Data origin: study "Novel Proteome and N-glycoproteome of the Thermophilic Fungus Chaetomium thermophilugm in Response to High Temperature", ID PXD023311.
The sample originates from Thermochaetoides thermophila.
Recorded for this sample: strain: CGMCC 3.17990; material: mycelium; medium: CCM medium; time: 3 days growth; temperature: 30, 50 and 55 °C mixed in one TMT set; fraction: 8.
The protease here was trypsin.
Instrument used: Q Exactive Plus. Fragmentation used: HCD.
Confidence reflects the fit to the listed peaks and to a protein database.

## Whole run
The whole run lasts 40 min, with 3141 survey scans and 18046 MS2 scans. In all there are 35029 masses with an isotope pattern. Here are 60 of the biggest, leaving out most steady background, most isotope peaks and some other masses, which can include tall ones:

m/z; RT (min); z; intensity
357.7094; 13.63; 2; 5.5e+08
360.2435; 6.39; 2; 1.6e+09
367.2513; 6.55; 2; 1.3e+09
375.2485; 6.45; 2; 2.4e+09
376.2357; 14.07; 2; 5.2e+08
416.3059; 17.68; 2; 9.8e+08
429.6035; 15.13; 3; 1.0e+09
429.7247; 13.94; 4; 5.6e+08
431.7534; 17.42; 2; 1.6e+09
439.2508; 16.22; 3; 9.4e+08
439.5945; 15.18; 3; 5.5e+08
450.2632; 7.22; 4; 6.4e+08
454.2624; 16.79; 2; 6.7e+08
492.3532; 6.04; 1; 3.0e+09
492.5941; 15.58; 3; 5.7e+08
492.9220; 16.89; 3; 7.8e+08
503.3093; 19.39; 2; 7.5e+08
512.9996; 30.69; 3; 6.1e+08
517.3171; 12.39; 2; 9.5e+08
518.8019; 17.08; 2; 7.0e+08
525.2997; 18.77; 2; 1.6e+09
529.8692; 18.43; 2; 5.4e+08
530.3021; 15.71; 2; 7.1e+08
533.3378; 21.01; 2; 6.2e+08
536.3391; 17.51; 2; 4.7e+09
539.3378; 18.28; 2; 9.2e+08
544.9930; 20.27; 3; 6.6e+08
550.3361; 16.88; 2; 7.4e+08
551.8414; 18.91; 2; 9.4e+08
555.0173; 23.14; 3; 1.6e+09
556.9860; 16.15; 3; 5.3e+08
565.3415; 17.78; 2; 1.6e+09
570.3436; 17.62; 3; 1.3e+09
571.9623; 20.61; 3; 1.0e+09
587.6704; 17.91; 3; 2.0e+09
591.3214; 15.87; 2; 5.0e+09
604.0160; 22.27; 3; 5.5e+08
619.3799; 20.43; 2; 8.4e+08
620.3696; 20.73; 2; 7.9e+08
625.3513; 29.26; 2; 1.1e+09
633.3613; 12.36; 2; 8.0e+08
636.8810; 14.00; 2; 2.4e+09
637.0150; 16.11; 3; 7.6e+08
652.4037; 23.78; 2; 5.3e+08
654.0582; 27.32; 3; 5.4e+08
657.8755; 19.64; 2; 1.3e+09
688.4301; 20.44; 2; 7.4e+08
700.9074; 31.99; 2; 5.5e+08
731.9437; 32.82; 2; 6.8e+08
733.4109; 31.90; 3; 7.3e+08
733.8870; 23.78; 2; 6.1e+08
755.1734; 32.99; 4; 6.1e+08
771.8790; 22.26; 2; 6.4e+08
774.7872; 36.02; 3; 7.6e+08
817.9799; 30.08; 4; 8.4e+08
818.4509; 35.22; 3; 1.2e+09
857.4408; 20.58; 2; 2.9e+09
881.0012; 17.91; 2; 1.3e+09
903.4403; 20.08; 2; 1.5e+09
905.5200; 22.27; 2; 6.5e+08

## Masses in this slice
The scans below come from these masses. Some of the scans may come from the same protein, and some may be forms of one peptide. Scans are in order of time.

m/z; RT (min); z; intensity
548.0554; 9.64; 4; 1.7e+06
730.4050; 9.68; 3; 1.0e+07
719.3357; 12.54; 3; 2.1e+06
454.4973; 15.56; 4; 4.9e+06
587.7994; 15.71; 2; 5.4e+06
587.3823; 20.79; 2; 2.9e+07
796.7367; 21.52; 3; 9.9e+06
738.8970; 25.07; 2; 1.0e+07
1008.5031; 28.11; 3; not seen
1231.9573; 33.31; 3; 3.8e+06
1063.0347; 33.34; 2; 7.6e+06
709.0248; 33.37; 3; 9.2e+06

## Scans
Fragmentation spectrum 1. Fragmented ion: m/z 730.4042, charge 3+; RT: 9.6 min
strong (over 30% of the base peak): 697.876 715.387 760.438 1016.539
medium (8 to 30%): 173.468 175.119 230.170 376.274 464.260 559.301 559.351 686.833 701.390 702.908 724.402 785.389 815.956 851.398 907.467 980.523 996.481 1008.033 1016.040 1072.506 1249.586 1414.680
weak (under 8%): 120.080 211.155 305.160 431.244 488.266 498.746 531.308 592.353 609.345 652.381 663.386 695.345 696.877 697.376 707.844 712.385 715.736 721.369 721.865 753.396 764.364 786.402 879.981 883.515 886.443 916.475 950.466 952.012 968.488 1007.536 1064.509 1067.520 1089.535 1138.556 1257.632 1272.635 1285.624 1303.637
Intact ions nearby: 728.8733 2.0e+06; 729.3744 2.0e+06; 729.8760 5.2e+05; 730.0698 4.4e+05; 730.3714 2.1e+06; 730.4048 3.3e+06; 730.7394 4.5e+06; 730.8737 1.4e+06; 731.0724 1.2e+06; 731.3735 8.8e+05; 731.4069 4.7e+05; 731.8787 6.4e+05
Interpretation: (tmt)-GGSGAPETGEK(tmt)PASEK(tmt)
ID confidence: near certain
Protein: GB1/RHD3-type G domain-containing protein (SEY1, G0RYQ1, Chaetomium thermophilum)
Fragment annotation:
376.274: y1
592.353: y3
663.386: y4
760.438: y5
559.351: y6(2+)
652.381: y8(2+)
702.908: y9(2+)
815.956: y11(2+)
879.981: y13(2+)
952.012: y15(2+)
431.244: b3
488.266: b4
559.301: b5
785.389: b7
886.443: b8
1072.506: b10
715.387: b11(2+)
907.467: b15(2+)
531.308: a5
724.402: precursor-H2O(3+)
230.170: tag ion

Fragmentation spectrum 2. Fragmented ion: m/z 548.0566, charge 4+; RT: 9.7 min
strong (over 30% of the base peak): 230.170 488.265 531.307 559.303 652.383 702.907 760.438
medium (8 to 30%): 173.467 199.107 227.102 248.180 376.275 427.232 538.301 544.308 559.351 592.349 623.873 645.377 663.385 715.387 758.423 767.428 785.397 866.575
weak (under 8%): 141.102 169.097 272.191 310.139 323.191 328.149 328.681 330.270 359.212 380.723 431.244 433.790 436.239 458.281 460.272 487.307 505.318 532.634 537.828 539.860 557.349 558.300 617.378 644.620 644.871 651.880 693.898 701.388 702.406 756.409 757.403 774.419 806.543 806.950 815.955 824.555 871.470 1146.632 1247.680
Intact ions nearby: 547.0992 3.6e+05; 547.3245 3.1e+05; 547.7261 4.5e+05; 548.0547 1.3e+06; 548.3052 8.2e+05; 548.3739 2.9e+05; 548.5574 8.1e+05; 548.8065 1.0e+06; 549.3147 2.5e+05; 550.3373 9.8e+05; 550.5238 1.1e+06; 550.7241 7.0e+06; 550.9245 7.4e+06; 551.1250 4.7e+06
The same neutral mass as scan 1, at another charge and at about the same time. Recurring here: that scan's y1, y3, y4, y5, y6(2+), y8(2+), y9(2+) and y11(2+).
Interpretation: (tmt)-GGSGAPETGEK(tmt)PASEK(tmt)
ID confidence: near certain
Protein: GB1/RHD3-type G domain-containing protein (SEY1, G0RYQ1, Chaetomium thermophilum)
Fragment annotation:
376.275: y1
505.318: y2
592.349: y3
663.385: y4
760.438: y5
380.723: y5(2+)
559.351: y6(2+)
623.873: y7(2+)
652.383: y8(2+)
702.907: y9(2+)
767.428: y10(2+)
815.955: y11(2+)
544.308: y11(3+)
431.244: b3
488.265: b4
559.303: b5
785.397: b7
715.387: b11(2+)
487.307: y2-H2O
645.377: y4-H2O
323.191: y4-H2O(2+)
693.898: y9-H2O(2+)
758.423: y10-H2O(2+)
806.950: y11-H2O(2+)
871.470: y13-NH3(2+)
460.272: a4
531.307: a5
757.403: a7
141.102: internal AP-CO
169.097: internal AP
199.107: internal PE-CO
227.102: internal PE
310.139: internal PET-H2O
328.149: internal PET
230.170: tag ion

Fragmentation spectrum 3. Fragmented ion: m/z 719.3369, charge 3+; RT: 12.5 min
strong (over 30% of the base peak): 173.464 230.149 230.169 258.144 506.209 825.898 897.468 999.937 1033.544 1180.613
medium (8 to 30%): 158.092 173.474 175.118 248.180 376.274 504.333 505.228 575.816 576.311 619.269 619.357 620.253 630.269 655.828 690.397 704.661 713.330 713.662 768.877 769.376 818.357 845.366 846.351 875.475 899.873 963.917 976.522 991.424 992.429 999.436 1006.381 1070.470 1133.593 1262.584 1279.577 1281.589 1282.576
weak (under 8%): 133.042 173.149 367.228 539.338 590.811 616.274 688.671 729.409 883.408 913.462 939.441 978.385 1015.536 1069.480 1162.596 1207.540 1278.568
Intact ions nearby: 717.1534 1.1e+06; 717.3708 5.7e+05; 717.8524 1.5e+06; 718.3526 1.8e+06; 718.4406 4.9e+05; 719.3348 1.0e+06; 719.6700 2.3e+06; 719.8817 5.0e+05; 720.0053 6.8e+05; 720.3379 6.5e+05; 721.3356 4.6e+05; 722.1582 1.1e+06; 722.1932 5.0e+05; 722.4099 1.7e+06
Interpretation: (tmt)-C(cam)DN(deam)PEC(cam)PRPTC(cam)YK(tmt)
ID confidence: very likely
Protein: Eukaryotic translation initiation factor 2 subunit gamma (CTHT_0054370, G0SBQ1, Chaetomium thermophilum)
Fragment annotation:
376.274: y1
539.338: y2
897.468: y5
575.816: y7(2+)
655.828: y8(2+)
768.877: y10(2+)
505.228: b2
620.253: b3
846.351: b5
1006.381: b6
630.269: b8(2+)
1133.593: y7-NH3
818.357: a5
978.385: a6
713.330: precursor-H2O(3+)
713.662: precursor-NH3(3+)
133.042: C(cam) immonium
230.169: tag ion
769.376: y10(2+) iso1

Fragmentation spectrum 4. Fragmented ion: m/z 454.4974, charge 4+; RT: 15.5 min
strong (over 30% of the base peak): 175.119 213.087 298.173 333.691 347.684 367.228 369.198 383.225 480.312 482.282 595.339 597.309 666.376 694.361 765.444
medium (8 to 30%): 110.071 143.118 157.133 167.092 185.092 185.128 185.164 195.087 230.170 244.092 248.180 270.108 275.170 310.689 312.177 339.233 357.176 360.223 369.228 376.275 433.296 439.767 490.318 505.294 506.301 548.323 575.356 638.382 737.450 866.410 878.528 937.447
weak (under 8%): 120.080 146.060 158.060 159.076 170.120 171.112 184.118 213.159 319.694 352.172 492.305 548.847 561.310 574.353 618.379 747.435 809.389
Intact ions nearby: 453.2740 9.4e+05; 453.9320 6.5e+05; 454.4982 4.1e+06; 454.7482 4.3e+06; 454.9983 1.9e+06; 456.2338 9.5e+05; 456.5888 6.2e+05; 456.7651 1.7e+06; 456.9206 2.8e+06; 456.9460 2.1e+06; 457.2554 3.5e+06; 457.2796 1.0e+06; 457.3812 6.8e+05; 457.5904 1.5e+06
Interpretation: (tmt)-HIN(deam)AVLAGDPDIGHR
ID confidence: near certain
Protein: Fimbrin (CTHT_0045270, G0S9B9, Chaetomium thermophilum)
Fragment annotation:
175.119: y1
312.177: y2
369.198: y3
482.282: y4
597.309: y5
694.361: y6
347.684: y6(2+)
809.389: y7
866.410: y8
937.447: y9
367.228: b1
184.118: b1(2+)
480.312: b2
595.339: b3
298.173: b3(2+)
666.376: b4
333.691: b4(2+)
765.444: b5
383.225: b5(2+)
878.528: b6
439.767: b6(2+)
561.310: b9(2+)
352.172: y3-NH3
747.435: b5-H2O
339.233: a1
638.382: a4
737.450: a5
143.118: internal AV-CO
157.133: internal LA-CO
167.092: internal GH-CO
171.112: internal AV
185.092: internal DP-CO
185.128: internal LA
185.164: internal VL-CO
195.087: internal GH
213.087: internal DP
213.159: internal VL
244.092: internal AGD
270.108: internal GDP
357.176: internal LAGD
110.071: H immonium
230.170: tag ion

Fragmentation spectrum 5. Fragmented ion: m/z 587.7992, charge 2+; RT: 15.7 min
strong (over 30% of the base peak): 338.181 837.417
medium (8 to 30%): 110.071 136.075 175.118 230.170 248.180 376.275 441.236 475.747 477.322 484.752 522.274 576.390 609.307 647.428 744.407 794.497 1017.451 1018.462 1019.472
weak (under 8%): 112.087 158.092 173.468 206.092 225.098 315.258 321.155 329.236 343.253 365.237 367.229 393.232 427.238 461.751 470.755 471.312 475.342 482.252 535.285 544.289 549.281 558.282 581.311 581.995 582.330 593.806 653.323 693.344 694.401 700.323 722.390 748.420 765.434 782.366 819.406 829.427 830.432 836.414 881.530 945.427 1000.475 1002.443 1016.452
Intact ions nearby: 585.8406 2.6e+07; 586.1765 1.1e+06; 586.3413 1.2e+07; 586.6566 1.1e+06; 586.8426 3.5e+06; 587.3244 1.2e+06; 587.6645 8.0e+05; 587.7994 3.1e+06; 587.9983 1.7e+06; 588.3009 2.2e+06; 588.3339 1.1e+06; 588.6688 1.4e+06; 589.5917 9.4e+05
Interpretation: (tmt)-YESIDYR
ID confidence: likely
Protein: Gamma-glutamyltranspeptidase-like protein (CTHT_0004630, G0RXX5, Chaetomium thermophilum), if the peptide is right
Fragment annotation:
175.118: y1
338.181: y2
653.323: y5
782.366: y6
393.232: b1
522.274: b2
609.307: b3
722.390: b4
837.417: b5
1000.475: b6
158.092: y1-NH3
321.155: y2-NH3
819.406: b5-H2O
365.237: a1
581.311: a3
112.087: R-NH3 immonium
136.075: Y immonium
230.170: tag ion
Further peaks fit a co-eluting peptide: (tmt)-VAAGTDHSFAVTK(tmt) [z=3] - y1 376.275, b3 471.312, y2 477.322, y3 576.390, y4 647.428, b6 744.407, y5 794.497, y6 881.530

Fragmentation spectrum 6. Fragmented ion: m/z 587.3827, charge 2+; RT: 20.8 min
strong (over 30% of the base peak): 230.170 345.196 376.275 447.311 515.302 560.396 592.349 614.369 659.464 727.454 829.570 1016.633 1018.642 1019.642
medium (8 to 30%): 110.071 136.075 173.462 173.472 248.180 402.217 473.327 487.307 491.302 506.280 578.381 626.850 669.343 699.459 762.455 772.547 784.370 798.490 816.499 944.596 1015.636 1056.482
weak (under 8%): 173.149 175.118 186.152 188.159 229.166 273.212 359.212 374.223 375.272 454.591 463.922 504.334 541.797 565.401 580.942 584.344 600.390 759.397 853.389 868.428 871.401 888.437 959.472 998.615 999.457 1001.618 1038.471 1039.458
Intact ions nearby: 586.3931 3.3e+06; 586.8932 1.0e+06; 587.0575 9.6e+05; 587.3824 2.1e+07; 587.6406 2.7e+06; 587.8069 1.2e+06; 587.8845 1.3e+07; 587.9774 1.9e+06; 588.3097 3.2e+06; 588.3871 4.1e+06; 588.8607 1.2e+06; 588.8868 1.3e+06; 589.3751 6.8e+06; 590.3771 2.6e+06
Interpretation: (tmt)-DGLVLAK(tmt)
ID confidence: near certain
Protein: Fimbrin (CTHT_0045270, G0S9B9, Chaetomium thermophilum)
Fragment annotation:
376.275: y1
447.311: y2
560.396: y3
659.464: y4
772.547: y5
829.570: y6
345.196: b1
402.217: b2
515.302: b3
614.369: b4
727.454: b5
798.490: b6
374.223: a2
487.307: a3
699.459: a5
578.381: precursor-H2O(2+)
230.170: tag ion

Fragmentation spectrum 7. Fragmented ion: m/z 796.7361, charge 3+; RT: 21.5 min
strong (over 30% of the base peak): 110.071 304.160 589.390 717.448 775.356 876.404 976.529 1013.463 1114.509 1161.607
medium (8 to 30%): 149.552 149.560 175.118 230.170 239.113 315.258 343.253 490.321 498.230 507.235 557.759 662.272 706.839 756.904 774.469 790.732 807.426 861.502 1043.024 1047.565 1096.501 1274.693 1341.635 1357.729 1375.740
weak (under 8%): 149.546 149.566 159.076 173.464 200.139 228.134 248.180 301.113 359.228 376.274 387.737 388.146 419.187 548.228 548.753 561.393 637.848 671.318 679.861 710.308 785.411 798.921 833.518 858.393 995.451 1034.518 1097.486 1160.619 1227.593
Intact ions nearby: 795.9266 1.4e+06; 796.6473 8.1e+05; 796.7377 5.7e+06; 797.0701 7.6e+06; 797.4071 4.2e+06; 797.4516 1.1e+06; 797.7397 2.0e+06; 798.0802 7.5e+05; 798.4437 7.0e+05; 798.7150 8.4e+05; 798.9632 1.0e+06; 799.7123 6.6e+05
Interpretation: (tmt)-IFVQGSN(deam)ANITHTINEDER
ID confidence: near certain
Protein: Fimbrin (CTHT_0045270, G0S9B9, Chaetomium thermophilum)
Fragment annotation:
175.118: y1
304.160: y2
419.187: y3
548.228: y4
662.272: y5
775.356: y6
876.404: y7
1013.463: y8
507.235: y8(2+)
1114.509: y9
557.759: y9(2+)
1227.593: y10
1341.635: y11
671.318: y11(2+)
706.839: y12(2+)
343.253: b1
490.321: b2
589.390: b3
717.448: b4
774.469: b5
861.502: b6
976.529: b7
1047.565: b8
1161.607: b9
1274.693: b10
1375.740: b11
756.904: b12(2+)
807.426: b13(2+)
1043.024: b17(2+)
858.393: y7-H2O
995.451: y8-H2O
498.230: y8-H2O(2+)
1096.501: y9-H2O
1097.486: y9-NH3
548.753: y9-H2O(2+)
1357.729: b11-H2O
1034.518: b17-NH3(2+)
315.258: a1
561.393: a3
790.732: precursor-H2O(3+)
200.139: internal VQ-CO
228.134: internal VQ
239.113: internal TH
301.113: internal N(deam)AN
388.146: internal QGSN(deam)
110.071: H immonium
230.170: tag ion

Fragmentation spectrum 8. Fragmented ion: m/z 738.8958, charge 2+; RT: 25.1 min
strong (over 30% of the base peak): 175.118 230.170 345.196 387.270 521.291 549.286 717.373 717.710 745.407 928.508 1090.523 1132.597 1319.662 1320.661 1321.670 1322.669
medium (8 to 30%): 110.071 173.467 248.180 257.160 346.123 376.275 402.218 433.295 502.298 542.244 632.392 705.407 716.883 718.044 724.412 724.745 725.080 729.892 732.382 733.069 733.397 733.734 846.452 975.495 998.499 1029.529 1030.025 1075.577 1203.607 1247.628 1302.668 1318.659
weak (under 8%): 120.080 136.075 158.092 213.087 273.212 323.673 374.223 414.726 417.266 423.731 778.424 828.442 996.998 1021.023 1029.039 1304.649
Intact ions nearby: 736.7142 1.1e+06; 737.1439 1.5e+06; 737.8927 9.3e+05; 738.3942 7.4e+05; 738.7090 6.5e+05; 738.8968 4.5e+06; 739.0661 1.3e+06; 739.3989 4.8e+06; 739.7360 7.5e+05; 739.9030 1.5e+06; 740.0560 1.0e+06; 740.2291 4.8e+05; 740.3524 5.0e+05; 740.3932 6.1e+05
Interpretation: (tmt)-DGFPVTEDLVR
ID confidence: near certain
Protein: Gamma-glutamyltranspeptidase-like protein (CTHT_0004630, G0RXX5, Chaetomium thermophilum)
Fragment annotation:
175.118: y1
387.270: y3
502.298: y4
732.382: y6
928.508: y8
1075.577: y9
1132.597: y10
345.196: b1
402.218: b2
549.286: b3
745.407: b5
846.452: b6
975.495: b7
1090.523: b8
1203.607: b9
1302.668: b10
158.092: y1-NH3
257.160: y2-NH3
828.442: b6-H2O
374.223: a2
521.291: a3
729.892: precursor-H2O(2+)
346.123: internal TED
542.244: internal PVTED
120.080: F immonium
230.170: tag ion

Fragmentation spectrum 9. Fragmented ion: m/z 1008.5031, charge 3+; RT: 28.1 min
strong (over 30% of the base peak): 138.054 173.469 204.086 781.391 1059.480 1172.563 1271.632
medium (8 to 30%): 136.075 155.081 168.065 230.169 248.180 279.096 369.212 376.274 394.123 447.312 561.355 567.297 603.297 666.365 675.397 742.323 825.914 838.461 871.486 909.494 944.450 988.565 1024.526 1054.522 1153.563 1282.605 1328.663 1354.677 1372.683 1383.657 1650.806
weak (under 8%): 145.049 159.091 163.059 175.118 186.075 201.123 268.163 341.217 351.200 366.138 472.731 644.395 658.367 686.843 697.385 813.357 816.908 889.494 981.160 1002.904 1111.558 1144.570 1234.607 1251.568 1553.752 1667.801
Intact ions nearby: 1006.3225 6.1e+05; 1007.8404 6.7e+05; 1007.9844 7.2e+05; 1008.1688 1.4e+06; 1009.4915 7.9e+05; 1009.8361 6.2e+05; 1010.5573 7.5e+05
Interpretation: (tmt)-SSYVDYDLVTPGLTEEDAYNNAK(tmt) at M+1
ID confidence: near certain
Protein: Fimbrin (CTHT_0045270, G0S9B9, Chaetomium thermophilum)
Fragment annotation:
376.274: y1
447.312: y2
561.355: y3
675.397: y4
838.461: y5
909.494: y6
1024.526: y7
1153.563: y8
1282.605: y9
1383.657: y10
1553.752: y12
1650.806: y13
825.914: y13(2+)
567.297: b3
666.365: b4
781.391: b5
944.450: b6
1059.480: b7
1172.563: b8
1271.632: b9
1372.683: b10
658.367: y4-NH3
816.908: y13-H2O(2+)
1354.677: b10-H2O
1144.570: a8
155.081: internal PG
201.123: internal VT
268.163: internal PGL
279.096: internal DY
369.212: internal TPGL
394.123: internal DYD
136.075: Y immonium
230.169: tag ion

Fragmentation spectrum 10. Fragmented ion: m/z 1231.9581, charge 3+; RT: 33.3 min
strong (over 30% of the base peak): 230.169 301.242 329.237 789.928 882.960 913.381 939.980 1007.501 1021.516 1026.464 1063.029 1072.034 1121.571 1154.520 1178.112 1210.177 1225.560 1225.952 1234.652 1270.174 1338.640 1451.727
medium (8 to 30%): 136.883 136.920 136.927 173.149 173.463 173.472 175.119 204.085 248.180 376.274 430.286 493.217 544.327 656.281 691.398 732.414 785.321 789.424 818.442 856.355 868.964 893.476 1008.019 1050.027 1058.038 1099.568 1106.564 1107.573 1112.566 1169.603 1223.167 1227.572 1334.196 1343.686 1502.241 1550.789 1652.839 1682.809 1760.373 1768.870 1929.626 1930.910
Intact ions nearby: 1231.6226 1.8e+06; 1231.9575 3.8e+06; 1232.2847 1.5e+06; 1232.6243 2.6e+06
Interpretation: (tmt)-VTNFSNDVK(tmt)DGENYTVLLAQIGAEYGC(cam)TR at M+1
ID confidence: near certain
Protein: Fimbrin (CTHT_0045270, G0S9B9, Chaetomium thermophilum)
Fragment annotation:
175.119: y1
493.217: y4
656.281: y5
785.321: y6
856.355: y7
913.381: y8
1026.464: y9
1154.520: y10
1225.560: y11
1338.640: y12
1451.727: y13
1550.789: y14
1343.686: y22(2+)
1682.809: y28(2+)
329.237: b1
430.286: b2
544.327: b3
691.398: b4
1007.501: b7
1106.564: b8
732.414: b9(2+)
789.928: b10(2+)
818.442: b11(2+)
882.960: b12(2+)
939.980: b13(2+)
1021.516: b14(2+)
1072.034: b15(2+)
1121.571: b16(2+)
1178.112: b17(2+)
1234.652: b18(2+)
1270.174: b19(2+)
1334.196: b20(2+)
1063.029: b15-H2O(2+)
1112.566: b16-H2O(2+)
1169.603: b17-NH3(2+)
301.242: a1
1225.952: precursor-NH3(3+)
230.169: tag ion
1107.573: b8 iso1

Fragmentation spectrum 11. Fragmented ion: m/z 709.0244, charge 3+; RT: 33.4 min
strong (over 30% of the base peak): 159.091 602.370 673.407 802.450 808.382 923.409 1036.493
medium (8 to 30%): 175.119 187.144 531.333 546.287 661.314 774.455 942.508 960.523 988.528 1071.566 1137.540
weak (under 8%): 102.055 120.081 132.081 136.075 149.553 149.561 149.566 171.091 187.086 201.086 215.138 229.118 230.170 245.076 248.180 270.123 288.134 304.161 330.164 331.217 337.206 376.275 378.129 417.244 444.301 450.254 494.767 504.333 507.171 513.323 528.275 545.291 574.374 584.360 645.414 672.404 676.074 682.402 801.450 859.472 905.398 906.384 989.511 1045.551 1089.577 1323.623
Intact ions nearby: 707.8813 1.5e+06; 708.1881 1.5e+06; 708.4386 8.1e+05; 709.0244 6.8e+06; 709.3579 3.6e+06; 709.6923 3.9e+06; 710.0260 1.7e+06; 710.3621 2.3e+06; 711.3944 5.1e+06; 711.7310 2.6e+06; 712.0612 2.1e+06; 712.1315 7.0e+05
Interpretation: (tmt)-TLSAAEWTIDFDELER
ID confidence: near certain
Protein: Aminotransferase-like protein (CTHT_0001820, G0RZ61, Chaetomium thermophilum)
Fragment annotation:
175.119: y1
304.161: y2
417.244: y3
546.287: y4
661.314: y5
808.382: y6
923.409: y7
1036.493: y8
1137.540: y9
1323.623: y10
331.217: b1
444.301: b2
531.333: b3
602.370: b4
673.407: b5
802.450: b6
988.528: b7
1089.577: b8
528.275: y4-H2O
905.398: y7-H2O
906.384: y7-NH3
513.323: b3-H2O
584.360: b4-H2O
1071.566: b8-H2O
574.374: a4
645.414: a5
774.455: a6
187.144: internal TI-CO
201.086: internal AE
215.138: internal TI
229.118: internal ID
245.076: internal DE
270.123: internal WT-H2O
288.134: internal WT
330.164: internal TID
378.129: internal DFD
507.171: internal DFDE
102.055: E immonium
120.081: F immonium
159.091: W immonium
230.170: tag ion

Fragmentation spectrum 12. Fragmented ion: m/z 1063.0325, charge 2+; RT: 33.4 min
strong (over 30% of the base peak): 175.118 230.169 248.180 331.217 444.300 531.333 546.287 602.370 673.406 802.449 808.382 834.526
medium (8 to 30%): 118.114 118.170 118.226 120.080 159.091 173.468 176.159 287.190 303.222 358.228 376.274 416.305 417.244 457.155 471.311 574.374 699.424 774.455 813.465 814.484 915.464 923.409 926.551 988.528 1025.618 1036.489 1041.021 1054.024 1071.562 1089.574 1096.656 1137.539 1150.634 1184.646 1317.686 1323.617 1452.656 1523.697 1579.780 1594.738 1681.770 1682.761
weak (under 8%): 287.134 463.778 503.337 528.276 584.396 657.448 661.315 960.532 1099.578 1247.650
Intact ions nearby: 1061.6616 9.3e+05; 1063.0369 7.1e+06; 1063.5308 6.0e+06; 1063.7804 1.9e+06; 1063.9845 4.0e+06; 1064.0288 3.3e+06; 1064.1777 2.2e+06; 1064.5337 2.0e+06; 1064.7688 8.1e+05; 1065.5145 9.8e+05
Same neutral mass as scan 11, in a different charge state and at about the same time. Shared peaks include that scan's y3, y4, y5, y6, y7, y8, y9 and y10.
Interpretation: (tmt)-TLSAAEWTIDFDELER
ID confidence: near certain
Protein: Aminotransferase-like protein (CTHT_0001820, G0RZ61, Chaetomium thermophilum)
Fragment annotation:
175.118: y1
417.244: y3
546.287: y4
661.315: y5
808.382: y6
923.409: y7
1036.489: y8
1137.539: y9
1323.617: y10
1452.656: y11
1523.697: y12
1594.738: y13
1681.770: y14
331.217: b1
444.300: b2
531.333: b3
602.370: b4
673.406: b5
802.449: b6
988.528: b7
1089.574: b8
1317.686: b10
1579.780: b12
287.134: y2-NH3
528.276: y4-H2O
1071.562: b8-H2O
1184.646: b9-H2O
303.222: a1
416.305: a2
503.337: a3
574.374: a4
774.455: a6
960.532: a7
1054.024: precursor-H2O(2+)
120.080: F immonium
159.091: W immonium
230.169: tag ion
1682.761: y14 iso1

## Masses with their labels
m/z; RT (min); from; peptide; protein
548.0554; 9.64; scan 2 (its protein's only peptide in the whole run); (tmt)-GGSGAPETGEK(tmt)PASEK(tmt); SEY1 (rests on one peptide)
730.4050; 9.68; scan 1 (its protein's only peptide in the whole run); (tmt)-GGSGAPETGEK(tmt)PASEK(tmt); SEY1 (rests on one peptide)
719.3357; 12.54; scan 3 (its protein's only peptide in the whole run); (tmt)-C(cam)DN(deam)PEC(cam)PRPTC(cam)YK(tmt); Eukaryotic translation initiation factor 2 subunit gamma (G0SBQ1) (rests on one peptide)
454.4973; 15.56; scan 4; (tmt)-HIN(deam)AVLAGDPDIGHR; Fimbrin (G0S9B9)
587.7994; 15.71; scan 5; (tmt)-YESIDYR (uncertain); Gamma-glutamyltranspeptidase-like protein (G0RXX5), if the peptide is right
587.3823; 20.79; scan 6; (tmt)-DGLVLAK(tmt); Fimbrin (G0S9B9)
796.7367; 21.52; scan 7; (tmt)-IFVQGSN(deam)ANITHTINEDER; Fimbrin (G0S9B9)
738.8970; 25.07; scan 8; (tmt)-DGFPVTEDLVR; Gamma-glutamyltranspeptidase-like protein (G0RXX5)
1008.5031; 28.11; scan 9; (tmt)-SSYVDYDLVTPGLTEEDAYNNAK(tmt) at M+1; Fimbrin (G0S9B9)
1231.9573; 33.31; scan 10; (tmt)-VTNFSNDVK(tmt)DGENYTVLLAQIGAEYGC(cam)TR at M+1; Fimbrin (G0S9B9)
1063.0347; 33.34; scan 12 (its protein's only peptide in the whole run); (tmt)-TLSAAEWTIDFDELER; Aminotransferase-like protein (G0RZ61) (rests on one peptide)
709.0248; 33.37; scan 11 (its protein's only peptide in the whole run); (tmt)-TLSAAEWTIDFDELER; Aminotransferase-like protein (G0RZ61) (rests on one peptide)

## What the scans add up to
- Scans 4, 6, 7, 9 and 10: 5 peptides of Fimbrin (CTHT_0045270, G0S9B9, Chaetomium thermophilum). These scans cover residues 124-142, 148-162, 178-184, 311-339 and 584-606 of its 651 residues.